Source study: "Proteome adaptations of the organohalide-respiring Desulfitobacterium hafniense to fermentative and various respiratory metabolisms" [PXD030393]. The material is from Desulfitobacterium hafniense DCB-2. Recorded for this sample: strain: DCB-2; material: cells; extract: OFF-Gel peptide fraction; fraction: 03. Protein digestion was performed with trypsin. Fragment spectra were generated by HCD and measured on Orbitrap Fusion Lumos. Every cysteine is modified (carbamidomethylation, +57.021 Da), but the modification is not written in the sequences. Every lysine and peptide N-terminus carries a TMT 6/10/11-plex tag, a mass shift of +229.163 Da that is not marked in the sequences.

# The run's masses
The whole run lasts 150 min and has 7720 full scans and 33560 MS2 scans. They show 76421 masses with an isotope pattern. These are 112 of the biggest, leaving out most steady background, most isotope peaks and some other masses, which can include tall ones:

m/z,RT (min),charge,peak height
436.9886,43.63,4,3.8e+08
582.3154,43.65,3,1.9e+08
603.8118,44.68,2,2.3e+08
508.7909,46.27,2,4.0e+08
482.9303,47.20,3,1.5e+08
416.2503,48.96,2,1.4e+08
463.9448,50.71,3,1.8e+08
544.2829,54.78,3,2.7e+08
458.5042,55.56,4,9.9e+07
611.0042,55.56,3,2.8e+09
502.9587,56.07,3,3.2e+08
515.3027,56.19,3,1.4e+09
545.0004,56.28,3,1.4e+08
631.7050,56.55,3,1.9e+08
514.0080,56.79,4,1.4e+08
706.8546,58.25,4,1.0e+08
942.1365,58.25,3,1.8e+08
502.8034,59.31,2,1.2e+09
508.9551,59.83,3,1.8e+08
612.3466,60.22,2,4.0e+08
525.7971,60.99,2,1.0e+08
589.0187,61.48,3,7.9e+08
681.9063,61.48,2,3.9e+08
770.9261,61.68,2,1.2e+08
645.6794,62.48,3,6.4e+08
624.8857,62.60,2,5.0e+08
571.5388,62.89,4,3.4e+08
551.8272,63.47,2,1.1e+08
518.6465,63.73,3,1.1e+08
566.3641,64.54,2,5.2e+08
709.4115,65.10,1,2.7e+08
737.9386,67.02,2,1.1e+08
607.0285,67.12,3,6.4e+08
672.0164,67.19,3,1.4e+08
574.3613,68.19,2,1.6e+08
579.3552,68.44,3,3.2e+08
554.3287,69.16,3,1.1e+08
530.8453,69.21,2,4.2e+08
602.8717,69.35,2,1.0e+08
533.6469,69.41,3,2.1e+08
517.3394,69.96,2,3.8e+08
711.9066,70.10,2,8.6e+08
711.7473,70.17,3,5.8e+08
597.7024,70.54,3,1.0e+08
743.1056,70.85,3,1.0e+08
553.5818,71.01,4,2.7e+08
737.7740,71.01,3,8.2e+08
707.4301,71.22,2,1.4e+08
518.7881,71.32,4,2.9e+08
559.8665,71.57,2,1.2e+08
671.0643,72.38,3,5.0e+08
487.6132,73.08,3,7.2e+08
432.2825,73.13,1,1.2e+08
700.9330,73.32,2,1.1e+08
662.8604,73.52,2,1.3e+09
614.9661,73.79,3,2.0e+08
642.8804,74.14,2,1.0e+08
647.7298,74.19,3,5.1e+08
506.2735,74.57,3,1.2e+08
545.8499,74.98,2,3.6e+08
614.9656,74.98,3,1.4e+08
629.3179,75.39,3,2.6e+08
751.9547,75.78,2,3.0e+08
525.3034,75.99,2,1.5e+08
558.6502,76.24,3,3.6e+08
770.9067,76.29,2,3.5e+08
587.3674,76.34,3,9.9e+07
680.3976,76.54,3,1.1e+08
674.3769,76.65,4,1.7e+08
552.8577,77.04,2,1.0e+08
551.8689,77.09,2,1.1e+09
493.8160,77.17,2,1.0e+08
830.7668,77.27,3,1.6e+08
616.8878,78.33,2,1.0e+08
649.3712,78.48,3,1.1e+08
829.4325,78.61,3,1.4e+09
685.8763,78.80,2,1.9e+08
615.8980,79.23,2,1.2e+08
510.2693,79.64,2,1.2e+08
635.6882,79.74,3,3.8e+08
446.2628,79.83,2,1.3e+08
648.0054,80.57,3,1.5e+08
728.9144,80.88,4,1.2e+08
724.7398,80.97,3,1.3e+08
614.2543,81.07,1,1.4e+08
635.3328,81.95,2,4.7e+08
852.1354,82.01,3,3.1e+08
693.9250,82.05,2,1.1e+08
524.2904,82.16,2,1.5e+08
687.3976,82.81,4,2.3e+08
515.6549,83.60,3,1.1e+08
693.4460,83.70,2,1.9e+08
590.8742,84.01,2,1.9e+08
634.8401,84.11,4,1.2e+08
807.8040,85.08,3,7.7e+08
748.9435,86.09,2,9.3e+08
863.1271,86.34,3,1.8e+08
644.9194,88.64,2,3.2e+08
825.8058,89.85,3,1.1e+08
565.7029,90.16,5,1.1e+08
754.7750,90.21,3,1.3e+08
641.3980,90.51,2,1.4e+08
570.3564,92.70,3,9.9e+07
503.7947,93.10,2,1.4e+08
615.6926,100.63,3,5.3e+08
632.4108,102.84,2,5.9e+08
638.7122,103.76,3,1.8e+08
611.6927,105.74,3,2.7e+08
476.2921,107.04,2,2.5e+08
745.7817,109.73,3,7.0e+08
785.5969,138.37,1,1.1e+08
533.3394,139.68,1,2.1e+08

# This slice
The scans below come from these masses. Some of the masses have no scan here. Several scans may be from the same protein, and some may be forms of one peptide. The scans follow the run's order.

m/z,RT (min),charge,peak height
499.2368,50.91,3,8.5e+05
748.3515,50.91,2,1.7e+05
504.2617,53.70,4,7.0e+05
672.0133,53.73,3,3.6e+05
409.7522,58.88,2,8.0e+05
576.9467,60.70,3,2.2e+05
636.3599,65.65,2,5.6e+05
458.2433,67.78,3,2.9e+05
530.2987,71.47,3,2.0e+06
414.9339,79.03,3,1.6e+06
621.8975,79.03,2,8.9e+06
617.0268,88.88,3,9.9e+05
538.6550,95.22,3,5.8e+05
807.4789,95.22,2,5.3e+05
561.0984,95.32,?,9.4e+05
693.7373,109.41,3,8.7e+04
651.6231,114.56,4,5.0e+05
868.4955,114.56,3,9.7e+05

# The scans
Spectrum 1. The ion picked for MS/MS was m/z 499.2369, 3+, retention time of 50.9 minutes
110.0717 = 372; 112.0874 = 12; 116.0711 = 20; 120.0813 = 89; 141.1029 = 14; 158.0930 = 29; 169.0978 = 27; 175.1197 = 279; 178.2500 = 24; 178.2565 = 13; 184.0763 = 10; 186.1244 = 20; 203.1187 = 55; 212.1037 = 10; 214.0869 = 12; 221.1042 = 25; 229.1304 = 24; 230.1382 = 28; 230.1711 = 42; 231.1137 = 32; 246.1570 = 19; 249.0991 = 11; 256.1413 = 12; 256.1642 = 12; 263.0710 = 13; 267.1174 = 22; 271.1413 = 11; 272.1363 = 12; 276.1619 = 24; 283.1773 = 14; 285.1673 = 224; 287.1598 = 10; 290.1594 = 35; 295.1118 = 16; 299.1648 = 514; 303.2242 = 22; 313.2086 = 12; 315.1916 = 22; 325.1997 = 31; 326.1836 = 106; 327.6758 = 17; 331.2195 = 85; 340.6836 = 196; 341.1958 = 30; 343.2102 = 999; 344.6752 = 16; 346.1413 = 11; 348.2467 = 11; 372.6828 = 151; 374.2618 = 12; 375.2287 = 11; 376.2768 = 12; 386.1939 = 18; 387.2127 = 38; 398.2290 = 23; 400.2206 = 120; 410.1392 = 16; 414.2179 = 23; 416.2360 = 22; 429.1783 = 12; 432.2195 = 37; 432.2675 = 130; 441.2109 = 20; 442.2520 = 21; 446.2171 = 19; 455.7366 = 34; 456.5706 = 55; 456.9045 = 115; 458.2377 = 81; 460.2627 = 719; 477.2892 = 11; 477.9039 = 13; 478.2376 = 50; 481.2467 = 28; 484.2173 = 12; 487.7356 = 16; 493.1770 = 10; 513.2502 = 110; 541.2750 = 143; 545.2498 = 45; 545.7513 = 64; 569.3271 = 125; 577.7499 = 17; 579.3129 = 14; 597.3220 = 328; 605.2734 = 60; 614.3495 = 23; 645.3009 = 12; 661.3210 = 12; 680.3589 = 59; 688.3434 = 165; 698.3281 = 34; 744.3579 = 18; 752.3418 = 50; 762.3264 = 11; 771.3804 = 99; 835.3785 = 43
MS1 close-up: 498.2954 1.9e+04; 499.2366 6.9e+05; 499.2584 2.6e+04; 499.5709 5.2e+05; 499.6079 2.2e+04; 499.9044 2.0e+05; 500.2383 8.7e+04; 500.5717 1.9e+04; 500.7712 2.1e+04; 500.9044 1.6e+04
Hits:
  TEHM(+15.99)FM(+15.99)DPAR (prob. 99%)
Protein: Pyruvate, phosphate dikinase (Dhaf_4251, B8FUI7)
Annotated peaks:
175.12 y1
246.16 y2
343.21 y3
458.24 y4
605.27 y5
752.34 y6
331.22 b1
460.26 b2
597.32 b3
299.16 b3++
744.36 b4
372.68 b4++
446.22 b5++
158.09 y1-NH3
229.13 y2-NH3
325.20 y3-H2O
326.18 y3-NH3
441.21 y4-NH3
541.28 y5-CH4SO
688.34 y6-CH4SO
835.38 y7-CH4SO
442.25 b2-H2O
579.31 b3-H2O
290.16 b3-H2O++
680.36 b4-CH4SO
303.22 a1
432.27 a2
569.33 a3
477.90 p-CH4SO+++
141.10 int. PA-CO
169.10 int. PA
263.07 int. M(+15.99)D
267.12 int. M(+15.99)F-CO
295.11 int. M(+15.99)F
410.14 int. FM(+15.99)D
110.07 imm. H
112.09 imm. R-NH3
120.08 imm. F
230.17 whole tag

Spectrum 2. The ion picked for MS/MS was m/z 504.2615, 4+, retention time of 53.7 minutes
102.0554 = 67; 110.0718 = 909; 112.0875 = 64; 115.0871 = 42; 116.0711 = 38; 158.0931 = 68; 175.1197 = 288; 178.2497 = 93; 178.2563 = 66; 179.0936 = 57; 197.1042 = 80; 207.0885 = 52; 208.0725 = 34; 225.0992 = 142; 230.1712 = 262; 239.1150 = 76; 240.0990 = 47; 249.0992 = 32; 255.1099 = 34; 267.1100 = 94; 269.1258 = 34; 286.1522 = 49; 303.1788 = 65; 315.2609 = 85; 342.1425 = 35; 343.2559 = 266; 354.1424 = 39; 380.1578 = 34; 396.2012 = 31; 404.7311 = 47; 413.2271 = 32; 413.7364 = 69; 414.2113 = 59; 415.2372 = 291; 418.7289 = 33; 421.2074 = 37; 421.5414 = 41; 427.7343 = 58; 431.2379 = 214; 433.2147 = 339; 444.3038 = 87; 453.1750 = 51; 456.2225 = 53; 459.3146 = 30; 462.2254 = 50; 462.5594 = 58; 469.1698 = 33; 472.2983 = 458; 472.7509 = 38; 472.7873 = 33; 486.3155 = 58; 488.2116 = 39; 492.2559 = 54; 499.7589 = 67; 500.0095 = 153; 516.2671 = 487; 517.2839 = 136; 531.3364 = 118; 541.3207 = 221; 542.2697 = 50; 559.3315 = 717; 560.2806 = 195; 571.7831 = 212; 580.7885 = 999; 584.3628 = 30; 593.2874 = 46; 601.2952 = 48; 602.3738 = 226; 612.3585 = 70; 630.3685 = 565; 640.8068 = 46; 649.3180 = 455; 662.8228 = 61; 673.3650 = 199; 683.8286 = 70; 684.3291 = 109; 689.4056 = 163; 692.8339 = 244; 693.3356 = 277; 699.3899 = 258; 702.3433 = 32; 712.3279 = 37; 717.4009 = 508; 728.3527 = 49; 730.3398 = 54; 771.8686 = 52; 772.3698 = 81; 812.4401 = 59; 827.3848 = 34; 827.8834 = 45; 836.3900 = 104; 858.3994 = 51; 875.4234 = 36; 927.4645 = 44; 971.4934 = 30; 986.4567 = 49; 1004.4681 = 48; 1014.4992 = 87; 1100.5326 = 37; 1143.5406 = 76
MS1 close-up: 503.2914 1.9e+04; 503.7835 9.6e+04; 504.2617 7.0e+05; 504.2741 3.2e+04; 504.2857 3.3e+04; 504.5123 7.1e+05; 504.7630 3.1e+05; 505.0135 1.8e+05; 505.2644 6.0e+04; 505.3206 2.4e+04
Hits:
  LESASHESDRLEQQR (prob. 99%)
Protein: histidine kinase (Dhaf_2285, B8FSV5)
Annotated peaks:
175.12 y1
303.18 y2
431.24 y3
560.28 y4
673.37 y5
415.24 y6++
472.75 y7++
516.27 y8++
580.79 y9++
649.32 y10++
433.21 y10+++
692.83 y11++
462.23 y11+++
728.35 y12++
771.87 y13++
836.39 y14++
343.26 b1
472.30 b2
559.33 b3
630.37 b4
717.40 b5
427.73 b6++
492.26 b7++
593.29 b9++
158.09 y1-NH3
286.15 y2-NH3
413.23 y3-H2O
414.21 y3-NH3
542.27 y4-H2O
812.44 y6-NH3
927.46 y7-NH3
1014.50 y8-NH3
1143.54 y9-NH3
571.78 y9-H2O++
640.81 y10-NH3++
683.83 y11-H2O++
827.38 y14-H2O++
827.88 y14-NH3++
541.32 b3-H2O
612.36 b4-H2O
699.39 b5-H2O
418.73 b6-H2O++
662.82 b10-NH3++
315.26 a1
444.30 a2
531.34 a3
602.37 a4
689.41 a5
499.76 p-H2O++++
500.01 p-NH3++++
197.10 int. SH-CO
207.09 int. SH-H2O
225.10 int. SH
239.12 int. HE-CO
249.10 int. HE-H2O
267.11 int. HE
354.14 int. SHE
469.17 int. HESD
488.21 int. ESDR
102.06 imm. E
110.07 imm. H
112.09 imm. R-NH3
230.17 whole tag
462.56 y11+++ isotope
684.33 y11-H2O++ isotope
693.34 y11++ isotope
772.37 y13++ isotope

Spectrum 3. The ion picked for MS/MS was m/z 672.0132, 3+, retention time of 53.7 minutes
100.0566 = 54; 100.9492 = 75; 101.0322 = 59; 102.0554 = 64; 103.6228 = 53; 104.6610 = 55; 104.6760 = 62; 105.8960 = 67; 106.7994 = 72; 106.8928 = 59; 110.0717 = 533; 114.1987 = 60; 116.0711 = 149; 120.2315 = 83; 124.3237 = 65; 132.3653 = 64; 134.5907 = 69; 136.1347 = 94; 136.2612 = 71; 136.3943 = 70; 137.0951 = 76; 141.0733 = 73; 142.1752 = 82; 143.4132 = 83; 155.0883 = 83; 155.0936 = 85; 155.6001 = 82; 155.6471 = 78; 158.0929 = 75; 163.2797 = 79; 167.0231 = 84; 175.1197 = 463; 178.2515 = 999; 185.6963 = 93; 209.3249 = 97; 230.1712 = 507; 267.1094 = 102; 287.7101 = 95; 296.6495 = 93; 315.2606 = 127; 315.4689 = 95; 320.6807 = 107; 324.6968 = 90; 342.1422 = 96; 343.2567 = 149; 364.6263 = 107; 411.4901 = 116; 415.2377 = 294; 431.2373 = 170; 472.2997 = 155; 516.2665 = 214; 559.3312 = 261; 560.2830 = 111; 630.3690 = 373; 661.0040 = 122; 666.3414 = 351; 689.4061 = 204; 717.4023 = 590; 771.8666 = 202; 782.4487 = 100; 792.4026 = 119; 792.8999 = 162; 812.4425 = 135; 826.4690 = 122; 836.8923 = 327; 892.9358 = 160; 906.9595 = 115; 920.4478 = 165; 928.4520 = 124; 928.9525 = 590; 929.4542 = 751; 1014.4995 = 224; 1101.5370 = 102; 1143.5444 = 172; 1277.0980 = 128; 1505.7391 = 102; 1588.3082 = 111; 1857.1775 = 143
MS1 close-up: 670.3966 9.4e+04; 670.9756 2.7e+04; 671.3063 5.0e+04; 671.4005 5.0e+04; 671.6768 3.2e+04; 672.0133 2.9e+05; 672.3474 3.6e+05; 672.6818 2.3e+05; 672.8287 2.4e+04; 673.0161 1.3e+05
The same neutral mass as scan 2, in a different charge state and at about the same time. Shared peaks include scan 2's b4, b5, y1, y3, y4, y6++, y8++ and y13++.
Hits:
  LESASHESDRLEQQR (prob. 99%)
Protein: histidine kinase (Dhaf_2285, B8FSV5)
Annotated peaks:
175.12 y1
431.24 y3
560.28 y4
415.24 y6++
516.27 y8++
771.87 y13++
343.26 b1
472.30 b2
559.33 b3
630.37 b4
717.40 b5
792.40 b12++
158.09 y1-NH3
812.44 y6-NH3
1014.50 y8-NH3
1143.54 y9-NH3
315.26 a1
689.41 a5
666.34 p-NH3+++
102.06 imm. E
110.07 imm. H
230.17 whole tag
792.90 b12++ isotope

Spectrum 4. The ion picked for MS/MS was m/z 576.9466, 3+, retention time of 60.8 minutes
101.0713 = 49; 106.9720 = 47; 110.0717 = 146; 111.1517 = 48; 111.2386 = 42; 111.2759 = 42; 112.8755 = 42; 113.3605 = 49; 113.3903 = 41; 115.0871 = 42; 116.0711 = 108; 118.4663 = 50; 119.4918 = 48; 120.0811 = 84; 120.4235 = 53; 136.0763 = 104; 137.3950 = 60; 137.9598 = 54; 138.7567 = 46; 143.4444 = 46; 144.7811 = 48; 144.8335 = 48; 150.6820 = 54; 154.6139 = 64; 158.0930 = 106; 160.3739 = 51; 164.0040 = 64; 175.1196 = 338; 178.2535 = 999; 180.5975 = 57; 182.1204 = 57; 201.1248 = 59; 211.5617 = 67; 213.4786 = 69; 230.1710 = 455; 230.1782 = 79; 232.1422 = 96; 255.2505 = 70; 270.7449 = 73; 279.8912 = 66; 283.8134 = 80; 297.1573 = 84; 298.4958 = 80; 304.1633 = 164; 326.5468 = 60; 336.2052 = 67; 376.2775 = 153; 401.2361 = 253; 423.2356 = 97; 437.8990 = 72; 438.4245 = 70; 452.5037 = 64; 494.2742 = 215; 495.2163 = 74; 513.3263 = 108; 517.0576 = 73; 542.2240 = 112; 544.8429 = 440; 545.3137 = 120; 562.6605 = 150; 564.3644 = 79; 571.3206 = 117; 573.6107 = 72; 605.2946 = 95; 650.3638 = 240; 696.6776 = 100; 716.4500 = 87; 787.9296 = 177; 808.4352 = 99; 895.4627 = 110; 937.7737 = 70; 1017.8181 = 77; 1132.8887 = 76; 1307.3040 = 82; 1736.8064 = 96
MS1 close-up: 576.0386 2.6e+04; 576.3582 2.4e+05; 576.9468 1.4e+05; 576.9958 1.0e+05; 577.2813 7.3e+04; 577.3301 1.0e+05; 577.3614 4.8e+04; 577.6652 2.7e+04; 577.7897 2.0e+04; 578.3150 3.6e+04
Hits:
  GNM(+15.99)GNDSGTGVAFTR (prob. 99%)
Protein: Pyruvate, phosphate dikinase (Dhaf_4251, B8FUI7)
Annotated peaks:
175.12 y1
423.24 y3
494.27 y4
650.36 y6
808.44 y8
895.46 y9
401.24 b2
605.29 b4
158.09 y1-NH3
120.08 imm. F
230.17 whole tag

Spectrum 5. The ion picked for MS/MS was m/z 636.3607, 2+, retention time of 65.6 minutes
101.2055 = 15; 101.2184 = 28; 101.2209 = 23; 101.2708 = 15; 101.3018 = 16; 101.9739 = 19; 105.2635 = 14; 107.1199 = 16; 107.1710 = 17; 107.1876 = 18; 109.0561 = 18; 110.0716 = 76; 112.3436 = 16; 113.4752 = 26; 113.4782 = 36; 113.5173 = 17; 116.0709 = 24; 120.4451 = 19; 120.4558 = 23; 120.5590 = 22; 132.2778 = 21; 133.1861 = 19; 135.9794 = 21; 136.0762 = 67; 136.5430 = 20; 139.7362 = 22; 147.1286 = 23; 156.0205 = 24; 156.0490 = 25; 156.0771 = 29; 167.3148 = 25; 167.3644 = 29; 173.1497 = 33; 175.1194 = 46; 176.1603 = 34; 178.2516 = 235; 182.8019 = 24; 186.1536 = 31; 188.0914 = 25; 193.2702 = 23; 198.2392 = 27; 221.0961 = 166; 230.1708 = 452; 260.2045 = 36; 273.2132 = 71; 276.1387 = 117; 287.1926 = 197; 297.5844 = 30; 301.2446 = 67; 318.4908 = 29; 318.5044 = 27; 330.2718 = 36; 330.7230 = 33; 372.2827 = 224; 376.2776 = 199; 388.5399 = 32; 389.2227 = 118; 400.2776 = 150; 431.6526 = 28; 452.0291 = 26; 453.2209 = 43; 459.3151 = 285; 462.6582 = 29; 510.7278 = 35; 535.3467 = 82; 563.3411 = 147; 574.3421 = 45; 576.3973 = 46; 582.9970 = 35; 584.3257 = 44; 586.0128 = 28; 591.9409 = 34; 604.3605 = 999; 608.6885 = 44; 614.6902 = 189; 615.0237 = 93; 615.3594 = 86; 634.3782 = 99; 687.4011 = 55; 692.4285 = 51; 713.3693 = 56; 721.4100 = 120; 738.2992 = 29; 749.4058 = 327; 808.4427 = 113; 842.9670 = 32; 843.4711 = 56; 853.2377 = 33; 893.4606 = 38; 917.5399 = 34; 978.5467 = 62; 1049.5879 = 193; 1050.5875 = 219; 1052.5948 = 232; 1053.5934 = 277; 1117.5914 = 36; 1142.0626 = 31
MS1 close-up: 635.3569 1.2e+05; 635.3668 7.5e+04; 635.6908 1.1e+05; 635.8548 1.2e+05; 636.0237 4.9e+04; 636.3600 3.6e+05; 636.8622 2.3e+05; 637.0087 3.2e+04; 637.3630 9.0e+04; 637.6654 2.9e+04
Hits:
  GIYADM(+15.99)K (prob. 98%)
Protein: Periplasmic binding protein (Dhaf_0343, B8G1N7)
Annotated peaks:
376.28 y1
287.19 b1
400.28 b2
563.34 b3
634.38 b4
749.41 b5
459.32 y2-CH4SO
574.34 y3-CH4SO
808.44 y5-CH4SO
372.28 a2
535.35 a3
721.41 a5
604.36 p-CH4SO++
136.08 imm. Y
230.17 whole tag

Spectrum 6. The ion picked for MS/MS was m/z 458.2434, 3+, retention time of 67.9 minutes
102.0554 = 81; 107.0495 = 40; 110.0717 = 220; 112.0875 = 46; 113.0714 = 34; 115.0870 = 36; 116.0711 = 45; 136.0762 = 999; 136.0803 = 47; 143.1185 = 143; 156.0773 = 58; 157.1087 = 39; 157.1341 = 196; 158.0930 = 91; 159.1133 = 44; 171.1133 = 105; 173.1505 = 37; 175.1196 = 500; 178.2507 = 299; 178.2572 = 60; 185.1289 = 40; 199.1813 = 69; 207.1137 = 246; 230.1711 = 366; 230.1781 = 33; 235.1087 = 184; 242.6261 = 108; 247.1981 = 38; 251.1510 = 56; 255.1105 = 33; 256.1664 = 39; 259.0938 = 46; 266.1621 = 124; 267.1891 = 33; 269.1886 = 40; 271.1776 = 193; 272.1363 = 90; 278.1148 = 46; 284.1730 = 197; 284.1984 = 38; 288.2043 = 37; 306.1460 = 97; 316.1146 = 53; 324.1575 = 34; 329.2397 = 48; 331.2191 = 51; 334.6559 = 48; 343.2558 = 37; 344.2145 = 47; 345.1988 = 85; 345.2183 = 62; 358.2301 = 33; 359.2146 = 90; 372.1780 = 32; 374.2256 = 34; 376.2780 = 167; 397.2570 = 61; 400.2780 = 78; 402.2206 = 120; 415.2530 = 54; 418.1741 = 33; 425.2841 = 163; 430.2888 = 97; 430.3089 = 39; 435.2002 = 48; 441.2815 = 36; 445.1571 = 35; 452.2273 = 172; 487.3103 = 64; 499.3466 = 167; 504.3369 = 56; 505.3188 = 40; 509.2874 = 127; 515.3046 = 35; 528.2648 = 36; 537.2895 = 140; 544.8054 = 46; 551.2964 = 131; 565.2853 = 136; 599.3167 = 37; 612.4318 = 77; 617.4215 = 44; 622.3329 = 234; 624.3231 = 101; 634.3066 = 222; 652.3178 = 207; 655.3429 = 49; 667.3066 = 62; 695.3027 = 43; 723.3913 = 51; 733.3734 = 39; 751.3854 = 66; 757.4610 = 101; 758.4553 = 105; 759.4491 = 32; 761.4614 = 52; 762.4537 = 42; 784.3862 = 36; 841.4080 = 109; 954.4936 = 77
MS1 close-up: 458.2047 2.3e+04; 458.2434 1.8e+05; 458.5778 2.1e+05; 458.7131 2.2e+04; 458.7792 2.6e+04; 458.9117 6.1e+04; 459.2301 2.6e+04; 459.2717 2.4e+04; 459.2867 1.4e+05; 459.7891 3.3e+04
Hits:
  DGYSVAVYNR (prob. 99%)
Protein: 6-phosphogluconate dehydrogenase NAD-binding (Dhaf_1318, B8G256)
Annotated peaks:
175.12 y1
452.23 y3
551.30 y4
622.33 y5
345.20 b1
402.22 b2
565.29 b3
652.32 b4
751.39 b5
157.11 y1-H2O
158.09 y1-NH3
272.14 y2-NH3
435.20 y3-NH3
634.31 b4-H2O
733.37 b5-H2O
374.23 a2
537.29 a3
624.32 a4
723.39 a5
112.09 imm. R-NH3
136.08 imm. Y
230.17 whole tag

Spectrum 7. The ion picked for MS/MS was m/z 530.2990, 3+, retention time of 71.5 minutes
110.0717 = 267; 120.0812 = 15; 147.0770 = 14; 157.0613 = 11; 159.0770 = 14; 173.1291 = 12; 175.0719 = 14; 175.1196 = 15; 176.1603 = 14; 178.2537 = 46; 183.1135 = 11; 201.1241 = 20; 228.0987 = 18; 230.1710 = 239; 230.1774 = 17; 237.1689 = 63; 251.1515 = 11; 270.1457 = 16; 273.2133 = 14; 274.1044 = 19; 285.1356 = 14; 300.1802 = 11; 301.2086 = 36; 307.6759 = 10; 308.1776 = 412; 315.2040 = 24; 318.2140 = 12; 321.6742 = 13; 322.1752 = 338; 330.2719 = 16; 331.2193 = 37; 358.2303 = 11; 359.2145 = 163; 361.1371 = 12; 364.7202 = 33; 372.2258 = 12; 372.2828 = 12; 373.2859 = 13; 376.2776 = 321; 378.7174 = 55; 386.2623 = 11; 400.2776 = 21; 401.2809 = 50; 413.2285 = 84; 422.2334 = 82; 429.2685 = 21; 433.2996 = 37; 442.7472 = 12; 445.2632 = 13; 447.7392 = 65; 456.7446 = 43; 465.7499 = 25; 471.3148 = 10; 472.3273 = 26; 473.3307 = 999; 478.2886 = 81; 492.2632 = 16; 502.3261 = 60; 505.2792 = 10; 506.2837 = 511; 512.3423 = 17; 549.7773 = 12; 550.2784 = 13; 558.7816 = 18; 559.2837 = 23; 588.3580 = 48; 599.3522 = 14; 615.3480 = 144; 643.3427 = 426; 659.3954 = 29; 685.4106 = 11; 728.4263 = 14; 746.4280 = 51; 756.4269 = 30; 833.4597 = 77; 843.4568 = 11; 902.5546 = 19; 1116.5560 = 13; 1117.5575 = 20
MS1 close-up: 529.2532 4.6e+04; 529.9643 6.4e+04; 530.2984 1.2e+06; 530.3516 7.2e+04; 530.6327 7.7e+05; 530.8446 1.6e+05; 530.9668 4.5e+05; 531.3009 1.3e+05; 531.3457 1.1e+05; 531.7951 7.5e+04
Hits:
  EFHLSSADPK (prob. 99%)
Protein: aspartate kinase (Dhaf_3243, B8G1K9)
Annotated peaks:
376.28 y1
473.33 y2
237.17 y2++
588.36 y3
659.40 y4
746.43 y5
833.46 y6
359.21 b1
506.28 b2
643.34 b3
322.18 b3++
756.43 b4
378.72 b4++
843.46 b5
422.23 b5++
465.75 b6++
1116.56 b8
558.78 b8++
413.23 b5-H2O++
456.74 b6-H2O++
492.26 b7-H2O++
549.78 b8-H2O++
331.22 a1
478.29 a2
615.35 a3
147.08 int. SS-CO
157.06 int. SS-H2O
159.08 int. SA
173.13 int. LS-CO
175.07 int. SS
183.11 int. LS-H2O
201.12 int. LS
251.15 int. HL
274.10 int. SAD
285.14 int. FH
361.14 int. SSAD
110.07 imm. H
120.08 imm. F
230.17 whole tag
550.28 b8-H2O++ isotope
559.28 b8++ isotope

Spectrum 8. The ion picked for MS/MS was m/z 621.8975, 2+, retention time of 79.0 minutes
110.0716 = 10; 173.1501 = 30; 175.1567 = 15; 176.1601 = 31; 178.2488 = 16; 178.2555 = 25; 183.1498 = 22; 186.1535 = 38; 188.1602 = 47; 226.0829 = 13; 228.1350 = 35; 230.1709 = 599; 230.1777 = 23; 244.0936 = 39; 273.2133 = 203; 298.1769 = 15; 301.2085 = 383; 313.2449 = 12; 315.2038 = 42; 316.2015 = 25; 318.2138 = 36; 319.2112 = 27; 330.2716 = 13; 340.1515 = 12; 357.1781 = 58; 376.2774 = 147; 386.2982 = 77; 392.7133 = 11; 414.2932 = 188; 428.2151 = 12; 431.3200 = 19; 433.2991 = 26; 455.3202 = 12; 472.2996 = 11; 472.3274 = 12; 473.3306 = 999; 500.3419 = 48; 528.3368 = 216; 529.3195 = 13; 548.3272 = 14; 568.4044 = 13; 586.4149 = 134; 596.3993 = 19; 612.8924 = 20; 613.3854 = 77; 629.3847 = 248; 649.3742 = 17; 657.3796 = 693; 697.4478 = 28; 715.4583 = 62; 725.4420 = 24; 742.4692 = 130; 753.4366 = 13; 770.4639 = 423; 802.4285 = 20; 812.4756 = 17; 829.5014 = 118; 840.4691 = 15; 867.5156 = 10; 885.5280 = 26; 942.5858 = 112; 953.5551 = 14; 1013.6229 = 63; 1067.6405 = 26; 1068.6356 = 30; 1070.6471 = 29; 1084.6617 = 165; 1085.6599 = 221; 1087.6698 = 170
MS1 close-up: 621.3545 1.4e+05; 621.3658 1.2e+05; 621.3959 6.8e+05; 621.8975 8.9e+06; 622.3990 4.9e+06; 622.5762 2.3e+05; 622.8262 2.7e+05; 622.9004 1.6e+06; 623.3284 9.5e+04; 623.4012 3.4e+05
Hits:
  ALNELPK (prob. 99%)
Protein: NADH-quinone oxidoreductase subunit H (nuoH, Q24UB9)
Annotated peaks:
376.28 y1
473.33 y2
586.41 y3
715.46 y4
829.50 y5
942.59 y6
301.21 b1
414.29 b2
528.34 b3
657.38 b4
770.46 b5
867.52 b6
455.32 y2-H2O
568.40 y3-H2O
697.45 y4-H2O
812.48 y5-NH3
753.44 b5-NH3
273.21 a1
386.30 a2
500.34 a3
629.38 a4
742.47 a5
612.89 p-H2O++
613.39 p-NH3++
226.08 int. NE-H2O
228.14 int. LN
244.09 int. NE
357.18 int. LNE
230.17 whole tag

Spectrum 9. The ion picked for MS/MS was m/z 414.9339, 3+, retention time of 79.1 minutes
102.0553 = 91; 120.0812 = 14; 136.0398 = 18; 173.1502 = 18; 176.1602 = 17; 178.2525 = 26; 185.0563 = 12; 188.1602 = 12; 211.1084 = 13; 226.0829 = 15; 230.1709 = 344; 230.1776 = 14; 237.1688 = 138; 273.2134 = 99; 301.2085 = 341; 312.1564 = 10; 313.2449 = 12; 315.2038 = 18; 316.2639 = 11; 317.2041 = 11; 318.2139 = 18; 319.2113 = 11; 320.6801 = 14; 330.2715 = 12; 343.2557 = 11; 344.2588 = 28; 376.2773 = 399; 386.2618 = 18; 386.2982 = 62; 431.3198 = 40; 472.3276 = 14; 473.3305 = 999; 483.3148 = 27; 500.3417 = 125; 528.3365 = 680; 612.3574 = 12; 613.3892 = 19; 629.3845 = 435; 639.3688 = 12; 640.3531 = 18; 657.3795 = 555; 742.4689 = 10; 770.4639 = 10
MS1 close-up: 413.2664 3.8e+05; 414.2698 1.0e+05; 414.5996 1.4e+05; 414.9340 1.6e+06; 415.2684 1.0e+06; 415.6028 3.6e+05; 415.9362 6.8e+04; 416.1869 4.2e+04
Same neutral mass as scan 8, at another charge and at about the same time. Recurring here: that scan's b1, b3, b4, b5, y1 and y2.
Hits:
  ALNELPK (prob. 95%)
Protein: NADH-quinone oxidoreductase subunit H (nuoH, Q24UB9)
Annotated peaks:
376.28 y1
473.33 y2
237.17 y2++
301.21 b1
528.34 b3
657.38 b4
770.46 b5
639.37 b4-H2O
640.35 b4-NH3
273.21 a1
386.30 a2
500.34 a3
629.38 a4
742.47 a5
102.06 imm. E
230.17 whole tag

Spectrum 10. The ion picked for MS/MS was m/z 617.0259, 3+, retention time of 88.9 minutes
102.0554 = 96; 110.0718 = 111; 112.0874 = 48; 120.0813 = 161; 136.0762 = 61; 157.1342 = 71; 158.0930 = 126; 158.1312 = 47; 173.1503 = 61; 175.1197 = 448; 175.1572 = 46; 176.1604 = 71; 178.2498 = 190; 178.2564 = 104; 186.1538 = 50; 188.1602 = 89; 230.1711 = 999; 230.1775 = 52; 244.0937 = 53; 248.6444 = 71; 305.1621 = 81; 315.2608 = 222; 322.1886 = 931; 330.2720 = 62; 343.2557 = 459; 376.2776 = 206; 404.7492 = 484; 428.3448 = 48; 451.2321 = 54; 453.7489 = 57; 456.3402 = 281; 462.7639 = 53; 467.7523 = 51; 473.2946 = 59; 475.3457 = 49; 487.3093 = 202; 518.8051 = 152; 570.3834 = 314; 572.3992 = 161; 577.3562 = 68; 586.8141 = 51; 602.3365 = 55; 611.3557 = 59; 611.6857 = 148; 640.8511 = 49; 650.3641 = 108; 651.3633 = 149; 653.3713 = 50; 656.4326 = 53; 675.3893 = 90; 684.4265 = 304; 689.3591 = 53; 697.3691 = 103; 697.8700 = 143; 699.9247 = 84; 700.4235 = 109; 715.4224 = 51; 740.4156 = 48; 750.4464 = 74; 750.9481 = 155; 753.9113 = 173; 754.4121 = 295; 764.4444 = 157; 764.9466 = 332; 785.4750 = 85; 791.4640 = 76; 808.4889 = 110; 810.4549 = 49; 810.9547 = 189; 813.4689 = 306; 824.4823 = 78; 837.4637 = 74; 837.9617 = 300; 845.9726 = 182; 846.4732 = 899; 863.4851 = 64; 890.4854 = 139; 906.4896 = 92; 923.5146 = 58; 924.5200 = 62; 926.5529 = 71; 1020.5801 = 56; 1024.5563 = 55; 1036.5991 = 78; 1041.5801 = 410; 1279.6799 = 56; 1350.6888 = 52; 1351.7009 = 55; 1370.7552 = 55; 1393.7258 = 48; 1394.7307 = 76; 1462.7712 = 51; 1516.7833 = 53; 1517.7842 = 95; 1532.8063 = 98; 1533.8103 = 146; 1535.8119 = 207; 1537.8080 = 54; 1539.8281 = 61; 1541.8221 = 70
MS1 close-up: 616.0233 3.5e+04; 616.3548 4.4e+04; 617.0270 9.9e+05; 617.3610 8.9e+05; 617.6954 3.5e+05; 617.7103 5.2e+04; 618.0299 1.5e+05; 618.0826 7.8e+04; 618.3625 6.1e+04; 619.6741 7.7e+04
Hits:
  LLNNELDKEFR (prob. 99%)
Protein: Iron-containing alcohol dehydrogenase (Dhaf_0588, B8FV08)
Annotated peaks:
175.12 y1
322.19 y2
451.23 y3
808.49 y4
404.75 y4++
923.51 y5
1036.60 y6
518.81 y6++
1279.68 y8
1393.73 y9
697.37 y9++
753.91 y10++
343.26 b1
456.34 b2
570.38 b3
684.43 b4
813.47 b5
926.55 b6
1041.58 b7
699.92 b8++
764.44 b9++
158.09 y1-NH3
305.16 y2-NH3
791.46 y4-NH3
906.49 y5-NH3
453.75 y5-NH3++
1024.56 b7-NH3
315.26 a1
428.34 a2
656.43 a4
785.48 a5
611.36 p-NH3+++
244.09 int. NE
473.29 int. DK
487.31 int. KE
602.34 int. DKE
715.42 int. ELDK
102.06 imm. E
112.09 imm. R-NH3
120.08 imm. F
230.17 whole tag
697.87 y9++ isotope
700.42 b8++ isotope
754.41 y10++ isotope
924.52 y5 isotope
1394.73 y9 isotope

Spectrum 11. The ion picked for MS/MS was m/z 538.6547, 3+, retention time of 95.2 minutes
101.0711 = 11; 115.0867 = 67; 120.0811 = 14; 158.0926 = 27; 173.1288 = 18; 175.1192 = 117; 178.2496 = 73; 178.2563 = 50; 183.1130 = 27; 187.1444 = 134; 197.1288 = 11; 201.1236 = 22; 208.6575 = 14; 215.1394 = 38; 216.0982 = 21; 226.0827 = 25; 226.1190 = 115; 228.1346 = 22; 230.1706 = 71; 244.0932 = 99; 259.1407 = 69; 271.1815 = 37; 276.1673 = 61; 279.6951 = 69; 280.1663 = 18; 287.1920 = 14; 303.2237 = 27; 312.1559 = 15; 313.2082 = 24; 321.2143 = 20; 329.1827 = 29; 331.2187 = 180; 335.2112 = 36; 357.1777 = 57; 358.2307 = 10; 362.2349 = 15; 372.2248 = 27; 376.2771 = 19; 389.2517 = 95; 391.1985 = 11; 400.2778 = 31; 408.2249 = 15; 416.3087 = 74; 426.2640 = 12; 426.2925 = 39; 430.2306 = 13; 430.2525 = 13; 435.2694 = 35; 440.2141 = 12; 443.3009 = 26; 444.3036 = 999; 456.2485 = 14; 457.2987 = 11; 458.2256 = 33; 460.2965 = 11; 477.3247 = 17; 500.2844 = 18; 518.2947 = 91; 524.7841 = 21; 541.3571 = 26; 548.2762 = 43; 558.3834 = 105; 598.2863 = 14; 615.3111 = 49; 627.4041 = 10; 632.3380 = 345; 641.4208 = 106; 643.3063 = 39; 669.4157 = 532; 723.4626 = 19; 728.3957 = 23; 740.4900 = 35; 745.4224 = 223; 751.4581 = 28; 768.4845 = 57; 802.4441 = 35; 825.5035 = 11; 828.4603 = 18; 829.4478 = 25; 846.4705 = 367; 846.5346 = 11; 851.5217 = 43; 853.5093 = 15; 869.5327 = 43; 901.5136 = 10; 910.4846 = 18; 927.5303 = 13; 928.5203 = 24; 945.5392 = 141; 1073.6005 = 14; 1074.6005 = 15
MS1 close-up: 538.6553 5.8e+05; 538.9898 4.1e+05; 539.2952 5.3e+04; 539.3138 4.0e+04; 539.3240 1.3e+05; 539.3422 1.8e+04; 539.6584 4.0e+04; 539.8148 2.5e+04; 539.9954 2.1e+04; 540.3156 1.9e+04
Hits:
  TLPQVTLNEITR (prob. 99%)
Protein: Ig domain protein group 2 domain protein (Dhaf_4476, B8FWI0)
Annotated peaks:
175.12 y1
276.17 y2
389.25 y3
518.29 y4
632.34 y5
745.42 y6
846.47 y7
945.54 y8
1073.60 y9
331.22 b1
444.30 b2
541.36 b3
669.42 b4
768.48 b5
869.53 b6
158.09 y1-NH3
259.14 y2-NH3
372.22 y3-NH3
500.28 y4-H2O
615.31 y5-NH3
728.40 y6-NH3
828.46 y7-H2O
829.45 y7-NH3
927.53 y8-H2O
928.52 y8-NH3
426.29 b2-H2O
751.46 b5-NH3
851.52 b6-H2O
303.22 a1
416.31 a2
641.42 a4
740.49 a5
173.13 int. VT-CO
183.11 int. VT-H2O
187.14 int. TL-CO
197.13 int. TL-H2O
201.12 int. VT
215.14 int. TL
216.10 int. NE-CO
226.08 int. NE-H2O
226.12 int. PQ
228.13 int. QV
244.09 int. NE
329.18 int. QVT
357.18 int. LNE
458.23 int. TLNE
101.07 imm. Q
230.17 whole tag
1074.60 y9 isotope

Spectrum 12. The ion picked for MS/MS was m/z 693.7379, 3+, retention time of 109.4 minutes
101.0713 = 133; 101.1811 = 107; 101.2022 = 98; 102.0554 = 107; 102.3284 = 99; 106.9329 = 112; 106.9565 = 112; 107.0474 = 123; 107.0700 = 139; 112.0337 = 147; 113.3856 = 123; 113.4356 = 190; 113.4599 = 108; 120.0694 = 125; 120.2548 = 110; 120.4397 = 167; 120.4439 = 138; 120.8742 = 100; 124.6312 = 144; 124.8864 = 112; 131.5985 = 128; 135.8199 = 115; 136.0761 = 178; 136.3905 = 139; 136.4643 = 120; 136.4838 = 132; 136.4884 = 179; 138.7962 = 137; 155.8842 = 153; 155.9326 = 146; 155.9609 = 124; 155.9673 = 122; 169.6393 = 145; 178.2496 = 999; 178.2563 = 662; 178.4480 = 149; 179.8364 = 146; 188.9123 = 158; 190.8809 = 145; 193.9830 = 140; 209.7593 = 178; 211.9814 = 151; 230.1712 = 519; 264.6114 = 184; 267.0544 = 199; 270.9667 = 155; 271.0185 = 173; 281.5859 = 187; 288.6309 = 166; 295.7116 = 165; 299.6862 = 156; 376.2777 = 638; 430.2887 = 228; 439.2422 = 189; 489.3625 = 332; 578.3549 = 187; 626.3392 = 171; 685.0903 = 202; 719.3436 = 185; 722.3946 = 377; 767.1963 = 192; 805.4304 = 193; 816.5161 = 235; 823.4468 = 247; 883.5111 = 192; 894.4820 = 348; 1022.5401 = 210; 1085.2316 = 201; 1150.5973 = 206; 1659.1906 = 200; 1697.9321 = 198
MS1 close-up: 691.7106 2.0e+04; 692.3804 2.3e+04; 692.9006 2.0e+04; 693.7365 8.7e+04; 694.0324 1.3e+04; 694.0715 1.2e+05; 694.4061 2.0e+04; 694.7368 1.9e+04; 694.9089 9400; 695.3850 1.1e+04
Hits:
  SIYETAQQLAQQIK (prob. 99%)
Protein: UPF0342 protein Dhaf_4083 (Dhaf_4083, B8FT76)
Annotated peaks:
376.28 y1
489.36 y2
816.52 y5
430.29 b2
722.39 b4
823.45 b5
894.48 b6
1022.54 b7
1150.60 b8
805.43 b5-H2O
101.07 imm. Q
102.06 imm. E
136.08 imm. Y
230.17 whole tag

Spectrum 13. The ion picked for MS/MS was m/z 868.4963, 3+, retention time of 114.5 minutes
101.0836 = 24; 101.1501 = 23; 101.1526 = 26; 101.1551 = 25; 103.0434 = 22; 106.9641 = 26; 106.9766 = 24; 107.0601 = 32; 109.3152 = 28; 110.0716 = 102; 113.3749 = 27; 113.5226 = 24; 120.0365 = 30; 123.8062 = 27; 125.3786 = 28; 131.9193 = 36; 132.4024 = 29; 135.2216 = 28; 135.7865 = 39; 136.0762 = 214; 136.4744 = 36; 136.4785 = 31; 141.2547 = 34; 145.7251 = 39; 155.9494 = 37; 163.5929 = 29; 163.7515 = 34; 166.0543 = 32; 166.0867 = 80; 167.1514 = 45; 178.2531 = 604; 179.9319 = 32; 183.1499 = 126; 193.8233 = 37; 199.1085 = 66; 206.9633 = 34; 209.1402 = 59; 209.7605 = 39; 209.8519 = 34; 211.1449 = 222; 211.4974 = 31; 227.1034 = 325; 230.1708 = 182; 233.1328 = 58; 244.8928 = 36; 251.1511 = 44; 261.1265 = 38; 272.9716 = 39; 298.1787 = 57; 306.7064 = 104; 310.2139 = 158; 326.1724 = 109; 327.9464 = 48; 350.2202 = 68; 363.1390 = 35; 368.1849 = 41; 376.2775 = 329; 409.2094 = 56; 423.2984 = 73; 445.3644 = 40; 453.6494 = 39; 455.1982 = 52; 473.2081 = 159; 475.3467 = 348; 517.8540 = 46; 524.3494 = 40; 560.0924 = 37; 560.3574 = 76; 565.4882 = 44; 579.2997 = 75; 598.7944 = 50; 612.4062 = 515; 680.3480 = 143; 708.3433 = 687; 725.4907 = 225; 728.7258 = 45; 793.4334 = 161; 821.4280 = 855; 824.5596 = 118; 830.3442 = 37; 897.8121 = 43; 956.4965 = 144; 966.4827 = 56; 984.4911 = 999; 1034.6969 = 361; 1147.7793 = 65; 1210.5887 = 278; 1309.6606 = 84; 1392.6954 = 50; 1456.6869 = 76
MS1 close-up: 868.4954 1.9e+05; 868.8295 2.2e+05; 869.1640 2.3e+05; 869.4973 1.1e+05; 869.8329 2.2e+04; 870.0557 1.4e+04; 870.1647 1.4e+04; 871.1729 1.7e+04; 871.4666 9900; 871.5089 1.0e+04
Hits:
  EGYEIYPEVM(+15.99)IPLVIHVK (prob. 99%)
Protein: Pyruvate, phosphate dikinase (Dhaf_4251, B8FUI7)
Annotated peaks:
376.28 y1
475.35 y2
612.41 y3
306.71 y3++
725.49 y4
824.56 y5
1034.70 y7
517.85 y7++
1147.78 y8
579.30 b3
708.34 b4
821.43 b5
984.49 b6
1210.59 b8
1309.66 b9
1456.69 b10
966.48 b6-H2O
1392.70 b10-CH4SO
680.35 a4
793.43 a5
956.50 a6
183.15 int. IP-CO
199.11 int. PE-CO
211.14 int. IP
227.10 int. PE
251.15 int. IH
261.13 int. YP
310.21 int. PLV
326.17 int. PEV
350.22 int. VIH
423.30 int. IPLV
473.21 int. PEVM(+15.99)
560.36 int. PLVIH
110.07 imm. H
136.08 imm. Y
230.17 whole tag

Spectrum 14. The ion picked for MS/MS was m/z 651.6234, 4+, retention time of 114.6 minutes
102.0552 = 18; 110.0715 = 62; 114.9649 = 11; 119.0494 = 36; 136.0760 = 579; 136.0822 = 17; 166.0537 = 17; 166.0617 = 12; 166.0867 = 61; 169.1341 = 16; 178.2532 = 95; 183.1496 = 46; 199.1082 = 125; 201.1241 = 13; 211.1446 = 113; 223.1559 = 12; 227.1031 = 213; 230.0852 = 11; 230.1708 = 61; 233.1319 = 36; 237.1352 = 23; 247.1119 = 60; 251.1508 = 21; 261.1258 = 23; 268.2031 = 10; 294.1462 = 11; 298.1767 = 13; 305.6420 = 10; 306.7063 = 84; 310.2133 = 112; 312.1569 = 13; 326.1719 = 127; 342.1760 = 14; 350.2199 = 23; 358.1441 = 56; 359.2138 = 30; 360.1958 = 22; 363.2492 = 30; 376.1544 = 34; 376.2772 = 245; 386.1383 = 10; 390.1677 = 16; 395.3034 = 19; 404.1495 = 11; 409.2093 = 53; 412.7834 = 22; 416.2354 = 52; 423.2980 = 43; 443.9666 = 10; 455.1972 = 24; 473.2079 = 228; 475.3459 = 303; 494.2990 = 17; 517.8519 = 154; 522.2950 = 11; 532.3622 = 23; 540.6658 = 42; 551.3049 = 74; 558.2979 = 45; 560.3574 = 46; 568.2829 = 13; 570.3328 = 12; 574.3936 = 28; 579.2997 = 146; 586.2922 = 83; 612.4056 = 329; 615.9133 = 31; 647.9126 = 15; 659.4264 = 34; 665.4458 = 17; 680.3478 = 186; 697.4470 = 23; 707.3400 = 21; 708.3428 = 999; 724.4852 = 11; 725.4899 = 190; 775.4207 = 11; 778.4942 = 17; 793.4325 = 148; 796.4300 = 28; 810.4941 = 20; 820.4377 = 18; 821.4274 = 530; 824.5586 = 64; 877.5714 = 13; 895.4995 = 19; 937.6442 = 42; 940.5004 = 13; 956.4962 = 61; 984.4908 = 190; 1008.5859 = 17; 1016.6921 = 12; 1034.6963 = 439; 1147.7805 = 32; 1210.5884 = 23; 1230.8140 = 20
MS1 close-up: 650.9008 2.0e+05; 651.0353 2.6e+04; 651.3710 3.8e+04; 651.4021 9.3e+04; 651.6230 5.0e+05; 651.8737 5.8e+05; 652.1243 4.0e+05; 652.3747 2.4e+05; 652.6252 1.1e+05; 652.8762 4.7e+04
The same neutral mass as scan 13, at another charge and at about the same time. The peaks in common include that scan's y2, y3, y3++, y4, y5, y7, y7++ and y8.
Hits:
  EGYEIYPEVM(+15.99)IPLVIHVK (prob. 99%)
Protein: Pyruvate, phosphate dikinase (Dhaf_4251, B8FUI7)
Annotated peaks:
376.28 y1
475.35 y2
612.41 y3
306.71 y3++
725.49 y4
363.25 y4++
824.56 y5
412.78 y5++
937.64 y6
1034.70 y7
517.85 y7++
1147.78 y8
574.39 y8++
647.91 y9++
697.45 y10++
810.49 y12++
540.67 y12+++
359.21 b1
416.24 b2
579.30 b3
708.34 b4
821.43 b5
984.49 b6
1210.59 b8
1230.81 y9-CH4SO
615.91 y9-CH4SO++
665.45 y10-CH4SO++
778.49 y12-CH4SO++
551.30 a3
680.35 a4
793.43 a5
956.50 a6
183.15 int. IP-CO
199.11 int. PE-CO
211.14 int. IP
223.16 int. IH-CO
227.10 int. PE
237.14 int. HV
247.11 int. VM(+15.99)
251.15 int. IH
261.13 int. YP
310.21 int. PLV
326.17 int. PEV
350.22 int. VIH
358.14 int. EVM(+15.99)-H2O
360.20 int. VM(+15.99)I
376.15 int. EVM(+15.99)
390.17 int. YPE
423.30 int. IPLV
473.21 int. PEVM(+15.99)
560.36 int. PLVIH
586.29 int. PEVM(+15.99)I
659.43 int. PLVIHV
102.06 imm. E
110.07 imm. H
136.08 imm. Y
230.17 whole tag

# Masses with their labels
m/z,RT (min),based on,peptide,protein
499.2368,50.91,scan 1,TEHM(+15.99)FM(+15.99)DPAR,"Pyruvate, phosphate dikinase (B8FUI7)"
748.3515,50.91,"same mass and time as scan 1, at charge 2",TEHM(+15.99)FM(+15.99)DPAR,"Pyruvate, phosphate dikinase (B8FUI7)"
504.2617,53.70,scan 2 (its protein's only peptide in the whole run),LESASHESDRLEQQR,histidine kinase (B8FSV5) (rests on one peptide)
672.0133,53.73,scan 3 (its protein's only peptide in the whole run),LESASHESDRLEQQR,histidine kinase (B8FSV5) (rests on one peptide)
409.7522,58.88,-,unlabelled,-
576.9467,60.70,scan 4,GNM(+15.99)GNDSGTGVAFTR,"Pyruvate, phosphate dikinase (B8FUI7)"
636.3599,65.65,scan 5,GIYADM(+15.99)K,Periplasmic binding protein (B8G1N7)
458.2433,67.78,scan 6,DGYSVAVYNR,6-phosphogluconate dehydrogenase NAD-binding (B8G256)
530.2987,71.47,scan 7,EFHLSSADPK,aspartate kinase (B8G1K9)
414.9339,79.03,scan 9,ALNELPK,nuoH
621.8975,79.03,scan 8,ALNELPK,nuoH
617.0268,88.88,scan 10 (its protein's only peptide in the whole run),LLNNELDKEFR,Iron-containing alcohol dehydrogenase (B8FV08) (rests on one peptide)
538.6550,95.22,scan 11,TLPQVTLNEITR,Ig domain protein group 2 domain protein (B8FWI0)
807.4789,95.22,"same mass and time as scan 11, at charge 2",TLPQVTLNEITR,Ig domain protein group 2 domain protein (B8FWI0)
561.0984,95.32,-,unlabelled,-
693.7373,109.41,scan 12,SIYETAQQLAQQIK,UPF0342 protein Dhaf_4083 (B8FT76)
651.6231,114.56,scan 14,EGYEIYPEVM(+15.99)IPLVIHVK,"Pyruvate, phosphate dikinase (B8FUI7)"
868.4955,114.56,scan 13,EGYEIYPEVM(+15.99)IPLVIHVK,"Pyruvate, phosphate dikinase (B8FUI7)"

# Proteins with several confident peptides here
- Scans 1, 4, 13 and 14: 3 peptides of Pyruvate, phosphate dikinase (Dhaf_4251, B8FUI7). These scans cover residues 245-259, 560-569 and 700-717 of its 882 residues.